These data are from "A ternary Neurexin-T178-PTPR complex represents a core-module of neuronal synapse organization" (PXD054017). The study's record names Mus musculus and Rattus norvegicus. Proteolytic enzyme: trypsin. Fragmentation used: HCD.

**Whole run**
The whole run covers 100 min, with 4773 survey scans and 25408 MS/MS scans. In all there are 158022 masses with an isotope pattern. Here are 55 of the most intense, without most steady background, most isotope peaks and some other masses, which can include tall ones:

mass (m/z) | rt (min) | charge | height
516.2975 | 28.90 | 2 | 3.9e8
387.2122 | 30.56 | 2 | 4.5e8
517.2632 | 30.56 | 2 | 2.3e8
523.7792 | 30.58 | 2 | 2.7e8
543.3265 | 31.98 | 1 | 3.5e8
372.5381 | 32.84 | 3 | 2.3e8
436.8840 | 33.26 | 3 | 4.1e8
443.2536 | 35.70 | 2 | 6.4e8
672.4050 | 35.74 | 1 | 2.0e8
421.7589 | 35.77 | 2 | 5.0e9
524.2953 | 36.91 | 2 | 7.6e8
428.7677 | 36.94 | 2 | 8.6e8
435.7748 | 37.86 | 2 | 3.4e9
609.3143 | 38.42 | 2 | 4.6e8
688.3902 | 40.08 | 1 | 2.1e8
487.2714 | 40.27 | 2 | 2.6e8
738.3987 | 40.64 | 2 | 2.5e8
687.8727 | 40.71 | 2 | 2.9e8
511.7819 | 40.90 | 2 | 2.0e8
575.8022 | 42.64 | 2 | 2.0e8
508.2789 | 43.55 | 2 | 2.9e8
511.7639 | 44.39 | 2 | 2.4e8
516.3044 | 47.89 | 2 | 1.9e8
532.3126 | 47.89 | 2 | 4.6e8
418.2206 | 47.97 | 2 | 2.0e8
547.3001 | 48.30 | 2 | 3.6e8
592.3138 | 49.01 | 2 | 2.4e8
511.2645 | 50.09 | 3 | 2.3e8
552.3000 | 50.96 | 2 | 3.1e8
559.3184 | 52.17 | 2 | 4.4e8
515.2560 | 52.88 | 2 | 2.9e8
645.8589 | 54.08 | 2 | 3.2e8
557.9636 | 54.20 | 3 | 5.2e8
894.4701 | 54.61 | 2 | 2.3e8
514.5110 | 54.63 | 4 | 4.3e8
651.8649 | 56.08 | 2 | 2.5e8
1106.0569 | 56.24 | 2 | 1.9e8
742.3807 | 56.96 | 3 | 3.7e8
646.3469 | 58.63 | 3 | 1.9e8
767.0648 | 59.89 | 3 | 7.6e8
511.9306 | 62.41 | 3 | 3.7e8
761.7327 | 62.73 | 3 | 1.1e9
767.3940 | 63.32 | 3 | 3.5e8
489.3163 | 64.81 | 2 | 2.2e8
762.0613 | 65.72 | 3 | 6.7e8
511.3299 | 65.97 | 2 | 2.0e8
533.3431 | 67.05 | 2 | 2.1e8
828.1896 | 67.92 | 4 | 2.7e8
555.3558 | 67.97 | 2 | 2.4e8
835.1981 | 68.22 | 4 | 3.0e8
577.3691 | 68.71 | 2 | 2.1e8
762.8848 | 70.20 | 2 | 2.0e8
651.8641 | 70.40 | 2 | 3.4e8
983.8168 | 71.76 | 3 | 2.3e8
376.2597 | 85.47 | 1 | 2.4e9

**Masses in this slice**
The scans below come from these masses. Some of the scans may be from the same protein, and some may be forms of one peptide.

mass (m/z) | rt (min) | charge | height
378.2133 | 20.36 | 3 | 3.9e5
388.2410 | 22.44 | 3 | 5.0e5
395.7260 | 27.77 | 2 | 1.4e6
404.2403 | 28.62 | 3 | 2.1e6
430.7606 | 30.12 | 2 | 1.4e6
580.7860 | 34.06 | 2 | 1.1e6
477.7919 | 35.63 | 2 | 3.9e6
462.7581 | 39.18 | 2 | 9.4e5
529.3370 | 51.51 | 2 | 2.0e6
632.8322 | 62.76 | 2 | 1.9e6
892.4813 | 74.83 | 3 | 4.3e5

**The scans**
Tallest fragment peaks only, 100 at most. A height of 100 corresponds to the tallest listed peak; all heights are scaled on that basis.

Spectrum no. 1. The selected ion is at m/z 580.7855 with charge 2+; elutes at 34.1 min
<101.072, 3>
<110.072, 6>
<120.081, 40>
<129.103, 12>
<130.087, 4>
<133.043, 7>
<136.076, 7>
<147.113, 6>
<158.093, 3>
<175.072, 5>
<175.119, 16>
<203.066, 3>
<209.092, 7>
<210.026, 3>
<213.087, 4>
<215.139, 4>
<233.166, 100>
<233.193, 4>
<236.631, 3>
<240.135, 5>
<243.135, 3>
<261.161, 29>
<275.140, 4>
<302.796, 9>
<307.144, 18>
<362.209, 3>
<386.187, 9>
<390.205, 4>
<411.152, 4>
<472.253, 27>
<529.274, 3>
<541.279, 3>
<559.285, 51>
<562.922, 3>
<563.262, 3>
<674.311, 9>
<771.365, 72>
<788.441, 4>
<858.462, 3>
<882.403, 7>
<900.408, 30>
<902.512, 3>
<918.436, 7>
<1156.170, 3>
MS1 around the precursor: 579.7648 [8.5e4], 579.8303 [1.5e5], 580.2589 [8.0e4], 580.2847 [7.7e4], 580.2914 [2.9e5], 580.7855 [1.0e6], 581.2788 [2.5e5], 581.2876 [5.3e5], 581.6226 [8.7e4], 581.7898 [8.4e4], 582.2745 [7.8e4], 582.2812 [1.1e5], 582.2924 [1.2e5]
Proposed sequence: FIEPDSPAER
Probability correct: 99%
Alternatives: none found
From: Glutamate receptor-interacting protein 2 (Grip2, Q9WTW1, Rattus norvegicus)
Annotation:
120.081: F immonium
158.093: y1-NH3
175.072: int DS-CO
175.119: y1
203.066: int DS
213.087: int PD
215.139: int IE-CO
233.166: a2
243.135: int IE
261.161: b2
362.209: a3
386.187: y7++
390.205: b3
472.253: y4
541.279: y5-H2O
559.285: y5
674.311: y6
771.365: y7
882.403: y8-H2O
900.408: y8

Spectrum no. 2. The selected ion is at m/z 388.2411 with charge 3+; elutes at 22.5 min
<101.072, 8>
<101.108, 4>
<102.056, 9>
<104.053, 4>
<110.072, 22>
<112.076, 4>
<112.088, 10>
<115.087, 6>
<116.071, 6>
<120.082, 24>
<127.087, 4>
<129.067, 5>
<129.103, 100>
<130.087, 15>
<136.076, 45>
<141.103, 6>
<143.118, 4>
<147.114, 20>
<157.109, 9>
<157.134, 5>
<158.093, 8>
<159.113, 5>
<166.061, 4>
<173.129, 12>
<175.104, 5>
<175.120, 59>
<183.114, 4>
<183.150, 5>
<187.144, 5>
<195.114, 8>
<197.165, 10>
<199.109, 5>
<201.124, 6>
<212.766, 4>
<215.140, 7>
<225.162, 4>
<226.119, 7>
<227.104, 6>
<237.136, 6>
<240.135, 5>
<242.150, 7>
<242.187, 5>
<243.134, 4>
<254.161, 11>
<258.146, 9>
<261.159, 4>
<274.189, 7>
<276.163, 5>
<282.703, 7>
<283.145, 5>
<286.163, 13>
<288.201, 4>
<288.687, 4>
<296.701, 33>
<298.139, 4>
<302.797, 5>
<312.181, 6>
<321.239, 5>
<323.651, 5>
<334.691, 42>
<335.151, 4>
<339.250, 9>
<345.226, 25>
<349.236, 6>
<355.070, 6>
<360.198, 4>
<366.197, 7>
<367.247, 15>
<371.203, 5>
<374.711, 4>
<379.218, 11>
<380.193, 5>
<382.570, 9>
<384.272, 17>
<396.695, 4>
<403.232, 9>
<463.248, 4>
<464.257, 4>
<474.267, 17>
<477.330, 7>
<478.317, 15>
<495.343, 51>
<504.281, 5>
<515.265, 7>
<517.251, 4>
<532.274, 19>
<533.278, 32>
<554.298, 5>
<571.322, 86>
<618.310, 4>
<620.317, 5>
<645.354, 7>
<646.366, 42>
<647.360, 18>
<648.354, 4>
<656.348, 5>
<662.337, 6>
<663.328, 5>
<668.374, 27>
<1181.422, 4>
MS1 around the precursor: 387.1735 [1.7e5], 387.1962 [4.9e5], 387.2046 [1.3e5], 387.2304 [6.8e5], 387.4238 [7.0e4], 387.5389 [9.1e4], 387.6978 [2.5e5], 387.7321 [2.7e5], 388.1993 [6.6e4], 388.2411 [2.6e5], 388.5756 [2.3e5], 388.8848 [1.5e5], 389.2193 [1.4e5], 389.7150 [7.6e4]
Proposed sequence: RPLKPPEAVR
Probability correct: 99%
Alternatives: none found
From: Glutamate receptor-interacting protein 2 (Grip2, Q9WTW1, Rattus norvegicus)
Annotation:
101.108: K immonium
102.056: E immonium
112.088: R-NH3 immonium
157.109: y1-H2O
158.093: y1-NH3
175.120: y1
237.136: b2-NH3
254.161: b2
274.189: y2
286.163: y5++
296.701: b5++
298.139: int PEA
334.691: y6++
339.250: a3
345.226: y3
349.236: b3-H2O
367.247: b3
382.570: precursor-NH3+++
474.267: y4
477.330: b4-H2O
478.317: b4-NH3
495.343: b4
554.298: y5-NH3
571.322: y5
668.374: y6

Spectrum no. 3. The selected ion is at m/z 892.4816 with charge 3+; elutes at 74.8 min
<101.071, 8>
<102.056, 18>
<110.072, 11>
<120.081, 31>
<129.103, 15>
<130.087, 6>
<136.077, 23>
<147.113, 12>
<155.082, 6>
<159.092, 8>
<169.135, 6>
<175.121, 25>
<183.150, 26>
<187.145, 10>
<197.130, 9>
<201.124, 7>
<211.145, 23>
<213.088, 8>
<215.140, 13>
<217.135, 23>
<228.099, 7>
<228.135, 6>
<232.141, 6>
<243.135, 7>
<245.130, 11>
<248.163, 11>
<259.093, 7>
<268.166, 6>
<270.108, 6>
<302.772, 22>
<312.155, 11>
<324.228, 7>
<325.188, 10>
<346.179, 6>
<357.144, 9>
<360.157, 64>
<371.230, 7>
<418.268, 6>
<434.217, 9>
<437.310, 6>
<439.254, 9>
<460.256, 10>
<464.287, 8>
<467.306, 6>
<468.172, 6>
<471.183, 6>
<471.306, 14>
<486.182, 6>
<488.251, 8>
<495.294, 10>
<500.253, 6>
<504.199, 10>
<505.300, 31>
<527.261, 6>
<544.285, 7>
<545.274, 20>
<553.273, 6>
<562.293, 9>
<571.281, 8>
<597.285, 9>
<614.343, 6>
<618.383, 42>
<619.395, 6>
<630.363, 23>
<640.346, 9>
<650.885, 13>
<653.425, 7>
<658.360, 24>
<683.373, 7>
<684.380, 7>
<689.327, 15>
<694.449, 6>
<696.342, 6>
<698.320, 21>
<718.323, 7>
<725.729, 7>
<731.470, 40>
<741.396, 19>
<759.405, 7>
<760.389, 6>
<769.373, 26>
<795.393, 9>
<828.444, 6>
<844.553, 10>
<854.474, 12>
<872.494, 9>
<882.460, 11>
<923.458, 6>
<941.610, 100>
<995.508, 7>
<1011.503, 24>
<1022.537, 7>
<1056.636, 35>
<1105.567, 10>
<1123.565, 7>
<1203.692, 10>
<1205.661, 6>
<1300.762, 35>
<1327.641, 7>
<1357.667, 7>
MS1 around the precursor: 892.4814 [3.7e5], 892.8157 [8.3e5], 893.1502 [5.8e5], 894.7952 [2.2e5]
Proposed sequence: YGGPLGITISGTEEPFDPIIISGLTK
Probability correct: 99%
Alternatives: none found
From: Glutamate receptor-interacting protein 2 (Grip2, Q9WTW1, Rattus norvegicus)
Annotation:
102.056: E immonium
120.081: F immonium
129.103: y1-H2O
130.087: y1-NH3
136.077: Y immonium
147.113: y1
155.082: int GP
183.150: int PL-CO
187.145: int IT-CO
197.130: int IT-H2O
201.124: y4-NH3++
211.145: int PL
213.088: int DP
215.140: int IT
217.135: int PF-CO
245.130: int PF
248.163: y2
259.093: int EE
268.166: int GPL
324.228: int PII
325.188: int GGPL
360.157: int PFD
371.230: int IISG
418.268: y4
439.254: int DPII
460.256: a5
471.306: y9++
488.251: b5
505.300: y5
527.261: b6-H2O
545.274: b6
618.383: y6
630.363: a7
640.346: b7-H2O
650.885: y12++
658.360: b7
731.470: y7
741.396: b8-H2O
759.405: b8
844.553: y8
854.474: b9-H2O
872.494: b9
941.610: y9
1056.636: y10
1203.692: y11
1300.762: y12
1357.667: b14-H2O

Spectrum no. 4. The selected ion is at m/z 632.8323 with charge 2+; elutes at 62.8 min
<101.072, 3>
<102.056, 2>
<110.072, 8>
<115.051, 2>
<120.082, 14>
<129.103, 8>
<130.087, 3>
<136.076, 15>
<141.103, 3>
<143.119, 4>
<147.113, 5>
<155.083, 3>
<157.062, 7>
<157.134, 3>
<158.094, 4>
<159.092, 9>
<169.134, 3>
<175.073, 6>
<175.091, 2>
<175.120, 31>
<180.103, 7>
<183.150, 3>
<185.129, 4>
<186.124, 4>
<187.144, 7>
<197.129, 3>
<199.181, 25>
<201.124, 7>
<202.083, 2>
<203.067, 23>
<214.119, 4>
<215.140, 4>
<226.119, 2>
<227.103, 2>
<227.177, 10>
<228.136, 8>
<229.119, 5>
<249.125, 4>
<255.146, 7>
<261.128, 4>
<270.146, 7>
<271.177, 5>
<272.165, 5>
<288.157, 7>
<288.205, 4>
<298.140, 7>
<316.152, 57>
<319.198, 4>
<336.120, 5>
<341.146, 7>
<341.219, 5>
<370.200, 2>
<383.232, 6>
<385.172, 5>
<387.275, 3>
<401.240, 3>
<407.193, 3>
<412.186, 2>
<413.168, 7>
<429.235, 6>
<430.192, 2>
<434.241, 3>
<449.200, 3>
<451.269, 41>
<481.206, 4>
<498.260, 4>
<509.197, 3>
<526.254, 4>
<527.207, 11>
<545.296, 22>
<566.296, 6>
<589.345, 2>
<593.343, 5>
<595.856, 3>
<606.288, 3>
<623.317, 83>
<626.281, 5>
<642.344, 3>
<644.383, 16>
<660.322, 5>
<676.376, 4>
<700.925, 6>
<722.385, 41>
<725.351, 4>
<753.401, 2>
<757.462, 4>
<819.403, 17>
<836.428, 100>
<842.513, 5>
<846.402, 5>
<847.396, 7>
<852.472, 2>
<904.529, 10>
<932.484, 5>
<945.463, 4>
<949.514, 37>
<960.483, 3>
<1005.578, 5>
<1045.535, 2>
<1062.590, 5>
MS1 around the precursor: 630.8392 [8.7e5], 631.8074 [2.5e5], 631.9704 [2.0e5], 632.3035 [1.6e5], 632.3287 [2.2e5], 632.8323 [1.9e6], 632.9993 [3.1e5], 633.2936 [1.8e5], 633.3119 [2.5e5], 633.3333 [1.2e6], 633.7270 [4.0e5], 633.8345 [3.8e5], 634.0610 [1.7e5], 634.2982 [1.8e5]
Proposed sequence: SDLLNVGDYIR
Probability correct: 99%
Alternatives: none found
From: Glutamate receptor-interacting protein 2 (Grip2, Q9WTW1, Rattus norvegicus)
Annotation:
136.076: Y immonium
158.094: y1-NH3
175.073: a2
175.120: y1
186.124: int NV-CO
199.181: int LL-CO
201.124: int DL-CO
203.067: b2
214.119: int NV
227.177: int LL
228.136: int LN
229.119: int DL
271.177: y2-NH3
288.157: a3
288.205: y2
298.140: b3-H2O
316.152: b3
336.120: int GDY
341.219: int LLN
401.240: a4
429.235: b4
434.241: y3-NH3
451.269: y3
526.254: b5-NH3
566.296: y4
606.288: y5-NH3
623.317: y5
642.344: b6
722.385: y6
819.403: y7-NH3
836.428: y7
932.484: y8-NH3
949.514: y8
1062.590: y9

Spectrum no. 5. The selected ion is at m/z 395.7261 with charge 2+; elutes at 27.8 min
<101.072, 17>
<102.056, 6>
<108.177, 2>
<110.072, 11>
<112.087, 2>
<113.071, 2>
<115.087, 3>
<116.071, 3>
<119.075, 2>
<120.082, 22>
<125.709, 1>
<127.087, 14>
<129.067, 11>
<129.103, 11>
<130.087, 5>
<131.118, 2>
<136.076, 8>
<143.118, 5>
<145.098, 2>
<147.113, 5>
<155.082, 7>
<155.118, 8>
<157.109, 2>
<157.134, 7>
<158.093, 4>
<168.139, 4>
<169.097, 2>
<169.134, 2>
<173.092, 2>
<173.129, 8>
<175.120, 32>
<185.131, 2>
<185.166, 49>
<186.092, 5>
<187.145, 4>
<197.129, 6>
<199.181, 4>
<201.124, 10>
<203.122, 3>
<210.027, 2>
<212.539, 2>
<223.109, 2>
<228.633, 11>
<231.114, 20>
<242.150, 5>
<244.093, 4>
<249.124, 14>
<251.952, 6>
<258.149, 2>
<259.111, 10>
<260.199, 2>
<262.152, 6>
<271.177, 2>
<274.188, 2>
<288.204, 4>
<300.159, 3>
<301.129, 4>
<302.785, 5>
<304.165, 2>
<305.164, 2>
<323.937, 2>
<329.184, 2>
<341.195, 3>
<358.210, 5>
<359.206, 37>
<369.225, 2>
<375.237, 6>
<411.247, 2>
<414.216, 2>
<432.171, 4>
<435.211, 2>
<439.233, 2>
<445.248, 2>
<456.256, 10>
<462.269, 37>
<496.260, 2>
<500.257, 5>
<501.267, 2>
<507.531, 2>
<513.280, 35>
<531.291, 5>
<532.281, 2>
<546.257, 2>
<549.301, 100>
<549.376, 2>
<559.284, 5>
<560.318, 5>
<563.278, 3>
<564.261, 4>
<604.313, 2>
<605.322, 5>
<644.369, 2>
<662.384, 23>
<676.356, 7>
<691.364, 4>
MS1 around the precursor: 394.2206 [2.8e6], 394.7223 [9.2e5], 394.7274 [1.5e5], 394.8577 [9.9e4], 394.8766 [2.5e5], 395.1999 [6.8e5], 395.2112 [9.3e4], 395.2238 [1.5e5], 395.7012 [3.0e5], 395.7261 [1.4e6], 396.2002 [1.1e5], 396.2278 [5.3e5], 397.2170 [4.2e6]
Proposed sequence: GALSSSLR
Probability correct: 99%
Alternatives: none found
From: IQ motif and SEC7 domain-containing protein 2 (Iqsec2, Q5DU25, Mus musculus)
Annotation:
101.072: a2
112.087: R-NH3 immonium
129.067: b2
157.109: y1-H2O
158.093: y1-NH3
175.120: y1
242.150: b3
271.177: y2-NH3
288.204: y2
329.184: b4
358.210: y3-NH3
375.237: y3
462.269: y4
531.291: y5-H2O
549.301: y5
644.369: y6-H2O
662.384: y6

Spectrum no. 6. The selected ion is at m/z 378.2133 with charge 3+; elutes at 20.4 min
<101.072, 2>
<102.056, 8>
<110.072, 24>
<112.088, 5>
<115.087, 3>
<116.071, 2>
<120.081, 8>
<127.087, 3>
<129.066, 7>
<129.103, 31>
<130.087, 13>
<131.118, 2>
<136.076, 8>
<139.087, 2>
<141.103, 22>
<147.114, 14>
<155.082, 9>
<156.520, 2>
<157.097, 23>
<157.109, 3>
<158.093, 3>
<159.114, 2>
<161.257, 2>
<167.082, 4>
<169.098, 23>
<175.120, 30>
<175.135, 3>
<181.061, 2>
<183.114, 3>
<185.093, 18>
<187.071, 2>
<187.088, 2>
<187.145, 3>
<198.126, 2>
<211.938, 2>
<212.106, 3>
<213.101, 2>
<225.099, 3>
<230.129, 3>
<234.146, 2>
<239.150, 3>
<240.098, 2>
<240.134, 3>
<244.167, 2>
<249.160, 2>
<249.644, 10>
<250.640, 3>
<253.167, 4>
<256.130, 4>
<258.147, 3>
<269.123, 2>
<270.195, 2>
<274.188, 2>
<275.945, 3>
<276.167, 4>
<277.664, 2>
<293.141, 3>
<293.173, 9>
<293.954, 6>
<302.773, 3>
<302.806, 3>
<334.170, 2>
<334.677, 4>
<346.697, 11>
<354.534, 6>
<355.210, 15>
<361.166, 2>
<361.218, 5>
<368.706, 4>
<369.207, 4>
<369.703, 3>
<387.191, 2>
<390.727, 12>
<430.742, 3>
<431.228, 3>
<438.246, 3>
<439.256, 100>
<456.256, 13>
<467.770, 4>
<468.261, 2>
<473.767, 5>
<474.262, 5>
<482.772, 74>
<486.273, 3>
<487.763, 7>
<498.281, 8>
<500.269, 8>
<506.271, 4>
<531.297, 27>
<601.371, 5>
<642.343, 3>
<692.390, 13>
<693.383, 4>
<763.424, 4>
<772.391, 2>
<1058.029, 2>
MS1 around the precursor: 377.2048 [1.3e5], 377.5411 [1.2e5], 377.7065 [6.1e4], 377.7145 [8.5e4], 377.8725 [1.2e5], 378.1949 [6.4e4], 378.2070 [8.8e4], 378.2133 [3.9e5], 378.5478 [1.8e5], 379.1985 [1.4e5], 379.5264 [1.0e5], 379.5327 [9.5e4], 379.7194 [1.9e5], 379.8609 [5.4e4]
Proposed sequence: APSPAPRPPSR
Probability correct: 99%
Alternatives: none found
From: G protein-regulated inducer of neurite outgrowth 1 (Gprin1, Q3UNH4, Mus musculus)
Annotation:
112.088: R-NH3 immonium
141.103: a2
157.097: int PS-CO
157.109: y1-H2O
158.093: y1-NH3
167.082: int PS-H2O
169.098: b2
175.120: y1
185.093: int PS
256.130: b3
293.173: y8+++
346.697: y6-NH3++
354.534: y10+++
355.210: y6++
390.727: y7++
430.742: y8-NH3++
438.246: y4-H2O
439.256: y8++
456.256: y4
473.767: y9-H2O++
474.262: y9-NH3++
482.772: y9++
531.297: y10++
692.390: y6-NH3
763.424: y7-NH3

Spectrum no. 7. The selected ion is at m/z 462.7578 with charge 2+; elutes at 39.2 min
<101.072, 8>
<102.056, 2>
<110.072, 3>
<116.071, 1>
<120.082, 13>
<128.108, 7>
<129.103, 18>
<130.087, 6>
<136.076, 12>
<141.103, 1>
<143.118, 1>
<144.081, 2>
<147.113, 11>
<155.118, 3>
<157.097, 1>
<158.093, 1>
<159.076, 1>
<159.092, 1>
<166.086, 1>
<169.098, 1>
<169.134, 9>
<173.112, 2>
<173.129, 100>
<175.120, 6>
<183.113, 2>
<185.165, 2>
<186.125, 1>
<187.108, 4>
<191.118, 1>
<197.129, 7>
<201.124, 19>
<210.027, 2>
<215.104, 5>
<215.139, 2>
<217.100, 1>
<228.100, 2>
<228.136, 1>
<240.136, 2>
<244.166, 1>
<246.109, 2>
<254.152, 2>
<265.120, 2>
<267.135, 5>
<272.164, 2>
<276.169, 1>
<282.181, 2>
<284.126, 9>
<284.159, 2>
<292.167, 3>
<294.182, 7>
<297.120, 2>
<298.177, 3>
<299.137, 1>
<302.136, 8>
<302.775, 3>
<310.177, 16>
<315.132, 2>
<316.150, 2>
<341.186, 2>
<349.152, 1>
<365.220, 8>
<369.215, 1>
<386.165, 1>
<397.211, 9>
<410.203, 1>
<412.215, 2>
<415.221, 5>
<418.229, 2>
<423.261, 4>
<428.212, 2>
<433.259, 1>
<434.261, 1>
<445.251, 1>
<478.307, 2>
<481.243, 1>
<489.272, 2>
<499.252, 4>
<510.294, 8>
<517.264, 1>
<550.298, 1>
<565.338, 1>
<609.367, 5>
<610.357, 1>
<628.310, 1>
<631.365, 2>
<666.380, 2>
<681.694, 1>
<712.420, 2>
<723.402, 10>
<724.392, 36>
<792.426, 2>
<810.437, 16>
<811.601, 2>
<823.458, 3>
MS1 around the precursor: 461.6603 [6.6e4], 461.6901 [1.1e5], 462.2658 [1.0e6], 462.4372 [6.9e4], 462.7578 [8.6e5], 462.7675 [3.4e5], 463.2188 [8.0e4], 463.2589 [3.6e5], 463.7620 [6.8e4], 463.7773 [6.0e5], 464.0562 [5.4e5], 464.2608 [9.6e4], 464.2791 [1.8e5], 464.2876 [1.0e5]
Proposed sequence: TVDVSLYK
Probability correct: 99%
Alternatives: none found
From: Glutamate receptor-interacting protein 2 (Grip2, Q9WTW1, Rattus norvegicus)
Annotation:
129.103: y1-H2O
130.087: y1-NH3
136.076: Y immonium
147.113: y1
169.098: int VS-H2O
173.129: a2
183.113: b2-H2O
187.108: int VS
201.124: b2
215.104: int VD
284.126: int DVS-H2O
292.167: y2-H2O
302.136: int DVS
310.177: y2
316.150: b3
397.211: b4-H2O
415.221: b4
423.261: y3
510.294: y4
609.367: y5
724.392: y6
823.458: y7
Apparently also in the isolation window: ISGTSIAFK (2+, m/z 462.27): y2 294.182, y3 365.220, y4 478.307, y5 565.338, y6 666.380, y7 723.402, y8 810.437

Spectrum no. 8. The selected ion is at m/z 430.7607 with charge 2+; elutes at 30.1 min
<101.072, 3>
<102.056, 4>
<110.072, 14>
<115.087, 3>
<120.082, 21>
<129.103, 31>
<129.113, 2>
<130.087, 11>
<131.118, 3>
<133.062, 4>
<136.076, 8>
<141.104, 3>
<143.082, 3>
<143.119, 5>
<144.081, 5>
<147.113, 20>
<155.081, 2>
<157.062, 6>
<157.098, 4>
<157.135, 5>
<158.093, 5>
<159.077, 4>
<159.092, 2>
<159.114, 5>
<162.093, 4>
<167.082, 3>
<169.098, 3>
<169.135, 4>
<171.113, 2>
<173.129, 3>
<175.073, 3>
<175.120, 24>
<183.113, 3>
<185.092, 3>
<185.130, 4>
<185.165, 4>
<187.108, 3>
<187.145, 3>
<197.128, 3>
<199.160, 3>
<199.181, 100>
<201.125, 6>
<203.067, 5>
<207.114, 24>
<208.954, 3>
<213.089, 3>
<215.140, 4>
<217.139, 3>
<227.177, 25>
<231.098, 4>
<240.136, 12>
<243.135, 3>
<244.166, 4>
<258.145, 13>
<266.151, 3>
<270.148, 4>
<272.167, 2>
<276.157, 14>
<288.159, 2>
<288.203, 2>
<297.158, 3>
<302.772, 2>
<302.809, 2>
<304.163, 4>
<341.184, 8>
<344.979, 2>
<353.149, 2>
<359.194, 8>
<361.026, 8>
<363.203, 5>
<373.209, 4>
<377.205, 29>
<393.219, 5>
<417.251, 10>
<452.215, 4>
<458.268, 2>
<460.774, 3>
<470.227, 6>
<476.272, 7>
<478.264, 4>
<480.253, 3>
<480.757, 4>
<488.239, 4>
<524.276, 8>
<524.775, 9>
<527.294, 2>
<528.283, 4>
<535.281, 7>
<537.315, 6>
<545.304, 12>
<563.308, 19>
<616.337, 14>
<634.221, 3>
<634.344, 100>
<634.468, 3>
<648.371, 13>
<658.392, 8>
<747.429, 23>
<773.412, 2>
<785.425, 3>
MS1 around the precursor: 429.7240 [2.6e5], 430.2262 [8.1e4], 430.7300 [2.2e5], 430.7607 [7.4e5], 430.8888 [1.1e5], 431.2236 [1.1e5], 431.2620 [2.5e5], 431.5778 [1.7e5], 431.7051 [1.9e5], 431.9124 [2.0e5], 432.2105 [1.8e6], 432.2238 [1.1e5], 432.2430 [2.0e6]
Proposed sequence: LLASVTEK
Probability correct: 99%
Alternatives: none found
From: Glutamate receptor-interacting protein 2 (Grip2, Q9WTW1, Rattus norvegicus)
Annotation:
102.056: E immonium
129.103: y1-H2O
130.087: y1-NH3
147.113: y1
157.135: int LA-CO
159.077: int AS
159.114: int SV-CO
169.098: int SV-H2O
173.129: int VT-CO
183.113: int VT-H2O
185.130: int LA
187.108: int SV
199.181: a2
201.125: int VT
213.089: int TE-H2O
227.177: b2
231.098: int TE
258.145: y2-H2O
270.148: int SVT-H2O
276.157: y2
288.159: int SVT
359.194: y3-H2O
377.205: y3
458.268: y4-H2O
476.272: y4
563.308: y5
616.337: y6-H2O
634.344: y6
747.429: y7

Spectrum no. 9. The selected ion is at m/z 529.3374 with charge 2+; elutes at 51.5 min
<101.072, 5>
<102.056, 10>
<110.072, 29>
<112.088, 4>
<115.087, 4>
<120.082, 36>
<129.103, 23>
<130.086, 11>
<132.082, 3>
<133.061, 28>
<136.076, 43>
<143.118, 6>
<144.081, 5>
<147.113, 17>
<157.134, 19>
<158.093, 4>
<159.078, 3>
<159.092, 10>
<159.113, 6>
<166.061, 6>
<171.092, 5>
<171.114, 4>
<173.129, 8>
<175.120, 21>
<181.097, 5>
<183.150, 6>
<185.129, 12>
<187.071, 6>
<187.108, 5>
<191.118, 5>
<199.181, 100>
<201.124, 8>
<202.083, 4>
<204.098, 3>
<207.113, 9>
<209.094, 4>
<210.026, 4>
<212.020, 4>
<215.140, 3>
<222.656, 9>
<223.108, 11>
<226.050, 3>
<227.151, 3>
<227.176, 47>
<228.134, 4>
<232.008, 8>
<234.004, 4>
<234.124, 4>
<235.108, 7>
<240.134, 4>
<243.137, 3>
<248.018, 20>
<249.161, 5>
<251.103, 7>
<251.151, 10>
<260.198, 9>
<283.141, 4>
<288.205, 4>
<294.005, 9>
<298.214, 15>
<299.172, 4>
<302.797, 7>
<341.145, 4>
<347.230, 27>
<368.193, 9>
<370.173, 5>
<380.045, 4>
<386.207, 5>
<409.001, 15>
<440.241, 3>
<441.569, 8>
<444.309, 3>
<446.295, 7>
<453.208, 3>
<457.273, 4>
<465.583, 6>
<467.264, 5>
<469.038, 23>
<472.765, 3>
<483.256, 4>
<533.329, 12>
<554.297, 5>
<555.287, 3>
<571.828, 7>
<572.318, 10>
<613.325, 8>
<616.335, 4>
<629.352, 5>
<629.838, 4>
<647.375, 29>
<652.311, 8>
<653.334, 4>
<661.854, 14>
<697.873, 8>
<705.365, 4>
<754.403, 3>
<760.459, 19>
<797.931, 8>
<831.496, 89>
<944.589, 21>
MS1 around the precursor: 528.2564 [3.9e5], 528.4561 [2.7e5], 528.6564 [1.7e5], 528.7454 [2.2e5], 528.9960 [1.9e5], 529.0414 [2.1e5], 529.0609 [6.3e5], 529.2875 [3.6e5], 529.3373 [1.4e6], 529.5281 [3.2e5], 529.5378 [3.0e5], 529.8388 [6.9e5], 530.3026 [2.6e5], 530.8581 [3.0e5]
Proposed sequence: ILAINSVSLK
Probability correct: 99%
Alternatives: none found
From: Glutamate receptor-interacting protein 2 (Grip2, Q9WTW1, Rattus norvegicus)
Annotation:
129.103: y1-H2O
130.086: y1-NH3
147.113: y1
199.181: a2
227.176: b2
260.198: y2
298.214: b3
299.172: int AIN
347.230: y3
386.207: int AINS
446.295: y4
533.329: y5
647.375: y6
760.459: y7
831.496: y8
944.589: y9

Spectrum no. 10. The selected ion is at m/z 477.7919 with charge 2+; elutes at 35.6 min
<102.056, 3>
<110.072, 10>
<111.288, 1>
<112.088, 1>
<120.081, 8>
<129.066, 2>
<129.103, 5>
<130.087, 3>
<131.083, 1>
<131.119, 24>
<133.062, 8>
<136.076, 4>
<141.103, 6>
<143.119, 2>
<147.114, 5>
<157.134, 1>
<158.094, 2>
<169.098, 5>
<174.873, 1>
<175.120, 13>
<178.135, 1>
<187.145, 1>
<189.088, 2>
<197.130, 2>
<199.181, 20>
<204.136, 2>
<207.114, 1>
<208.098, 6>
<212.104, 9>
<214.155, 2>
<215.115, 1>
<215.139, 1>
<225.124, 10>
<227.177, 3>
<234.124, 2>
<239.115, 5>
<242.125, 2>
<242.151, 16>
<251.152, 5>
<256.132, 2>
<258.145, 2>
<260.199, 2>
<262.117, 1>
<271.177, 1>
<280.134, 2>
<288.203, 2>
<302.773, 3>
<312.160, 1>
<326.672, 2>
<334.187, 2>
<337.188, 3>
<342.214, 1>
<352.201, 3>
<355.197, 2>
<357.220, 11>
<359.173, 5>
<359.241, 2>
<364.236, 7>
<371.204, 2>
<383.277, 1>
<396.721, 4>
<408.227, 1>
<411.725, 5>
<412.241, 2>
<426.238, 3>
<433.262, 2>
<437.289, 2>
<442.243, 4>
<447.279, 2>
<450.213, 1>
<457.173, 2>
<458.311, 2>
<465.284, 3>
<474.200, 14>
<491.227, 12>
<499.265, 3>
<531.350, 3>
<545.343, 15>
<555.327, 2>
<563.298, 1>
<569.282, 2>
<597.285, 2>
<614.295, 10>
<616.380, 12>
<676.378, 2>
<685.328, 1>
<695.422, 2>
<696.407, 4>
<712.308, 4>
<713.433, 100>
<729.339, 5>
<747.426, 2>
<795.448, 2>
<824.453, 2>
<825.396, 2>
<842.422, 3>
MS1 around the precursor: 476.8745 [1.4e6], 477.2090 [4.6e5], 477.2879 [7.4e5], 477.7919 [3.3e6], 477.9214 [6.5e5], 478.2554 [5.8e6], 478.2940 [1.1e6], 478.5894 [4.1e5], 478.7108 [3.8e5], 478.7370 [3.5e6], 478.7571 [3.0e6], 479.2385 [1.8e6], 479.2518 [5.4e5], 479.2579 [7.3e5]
Proposed sequence: LQPASVALR
Probability correct: 99%
Alternatives: none found
From: IQ motif and SEC7 domain-containing protein 2 (Iqsec2, Q5DU25, Mus musculus)
Annotation:
112.088: R-NH3 immonium
141.103: int PA-CO
158.094: y1-NH3
169.098: int PA
175.120: y1
214.155: a2
225.124: b2-NH3
242.151: b2
256.132: int PAS
258.145: int ASV
271.177: y2-NH3
288.203: y2
342.214: y3-NH3
355.197: int PASV
357.220: y7++
359.241: y3
412.241: y8-H2O++
426.238: int PASVA
458.311: y4
545.343: y5
616.380: y6
695.422: y7-H2O
696.407: y7-NH3
713.433: y7

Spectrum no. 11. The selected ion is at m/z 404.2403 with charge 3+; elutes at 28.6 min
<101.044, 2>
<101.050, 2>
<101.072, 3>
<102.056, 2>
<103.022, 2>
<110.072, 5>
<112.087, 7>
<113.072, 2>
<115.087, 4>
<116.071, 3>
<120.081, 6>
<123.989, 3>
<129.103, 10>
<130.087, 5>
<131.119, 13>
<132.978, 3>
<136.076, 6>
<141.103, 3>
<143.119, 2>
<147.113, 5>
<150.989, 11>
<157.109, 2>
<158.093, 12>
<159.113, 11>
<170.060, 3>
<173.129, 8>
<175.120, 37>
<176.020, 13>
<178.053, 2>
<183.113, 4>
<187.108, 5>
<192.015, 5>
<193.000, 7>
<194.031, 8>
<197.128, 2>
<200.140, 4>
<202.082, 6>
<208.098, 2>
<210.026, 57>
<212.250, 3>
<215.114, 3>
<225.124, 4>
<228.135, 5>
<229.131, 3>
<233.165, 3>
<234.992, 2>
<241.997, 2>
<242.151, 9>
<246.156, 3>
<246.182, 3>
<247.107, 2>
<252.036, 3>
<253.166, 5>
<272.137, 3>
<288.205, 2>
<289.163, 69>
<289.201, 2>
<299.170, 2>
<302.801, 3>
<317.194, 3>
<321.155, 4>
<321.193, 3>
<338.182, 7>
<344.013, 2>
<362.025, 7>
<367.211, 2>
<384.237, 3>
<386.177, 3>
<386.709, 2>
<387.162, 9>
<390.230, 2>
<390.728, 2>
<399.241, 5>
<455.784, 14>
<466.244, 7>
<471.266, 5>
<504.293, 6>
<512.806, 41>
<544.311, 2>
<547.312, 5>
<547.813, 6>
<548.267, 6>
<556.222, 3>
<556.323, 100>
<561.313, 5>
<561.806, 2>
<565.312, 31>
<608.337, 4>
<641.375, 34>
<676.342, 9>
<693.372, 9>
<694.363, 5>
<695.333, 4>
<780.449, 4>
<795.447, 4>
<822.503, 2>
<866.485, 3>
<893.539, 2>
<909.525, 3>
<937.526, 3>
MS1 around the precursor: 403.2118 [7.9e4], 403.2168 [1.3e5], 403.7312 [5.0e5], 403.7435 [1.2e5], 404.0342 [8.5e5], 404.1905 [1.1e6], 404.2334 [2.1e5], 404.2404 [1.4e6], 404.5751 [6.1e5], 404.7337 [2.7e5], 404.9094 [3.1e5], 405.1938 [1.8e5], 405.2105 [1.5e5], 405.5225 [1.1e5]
Proposed sequence: VSNLRPGGLAAR
Probability correct: 99%
Alternatives: none found
From: Glutamate receptor-interacting protein 2 (Grip2, Q9WTW1, Rattus norvegicus)
Annotation:
112.087: R-NH3 immonium
157.109: y1-H2O
158.093: y1-NH3
159.113: a2
175.120: y1
187.108: b2
228.135: int GGL
229.131: y2-NH3
242.151: int GLA
246.156: y2
299.170: int GGLA
317.194: y3
321.193: y7++
384.237: int NLR
390.728: y8-NH3++
399.241: y8++
455.784: y9++
471.266: int SNLR
504.293: y10-NH3++
512.806: y10++
547.312: y11-H2O++
547.813: y11-NH3++
556.323: y11++
641.375: y7
780.449: y8-NH3
893.539: y9-NH3

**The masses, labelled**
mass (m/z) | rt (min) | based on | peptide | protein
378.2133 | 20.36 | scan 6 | APSPAPRPPSR | Gprin1
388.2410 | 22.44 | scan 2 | RPLKPPEAVR | Grip2
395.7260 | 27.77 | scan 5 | GALSSSLR | Iqsec2
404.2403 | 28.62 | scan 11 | VSNLRPGGLAAR | Grip2
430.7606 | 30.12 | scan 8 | LLASVTEK | Grip2
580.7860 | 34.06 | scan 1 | FIEPDSPAER | Grip2
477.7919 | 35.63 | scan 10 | LQPASVALR | Iqsec2
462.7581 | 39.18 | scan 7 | TVDVSLYK | Grip2
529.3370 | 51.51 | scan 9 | ILAINSVSLK | Grip2
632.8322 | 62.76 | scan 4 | SDLLNVGDYIR | Grip2
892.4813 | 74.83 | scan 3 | YGGPLGITISGTEEPFDPIIISGLTK | Grip2

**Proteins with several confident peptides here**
- Scans 1, 2, 3, 4, 7, 8, 9 and 11: 8 peptides of Glutamate receptor-interacting protein 2 (Grip2, Q9WTW1, Rattus norvegicus). These scans cover residues 80-102, 151-158, 321-328, 341-350, 491-500, 664-689 and 705-714 of its 1043 residues.
- Scans 5 and 10: 2 peptides of IQ motif and SEC7 domain-containing protein 2 (Iqsec2, Q5DU25, Mus musculus). These scans cover residues 288-296 and 1128-1135 of its 1478 residues.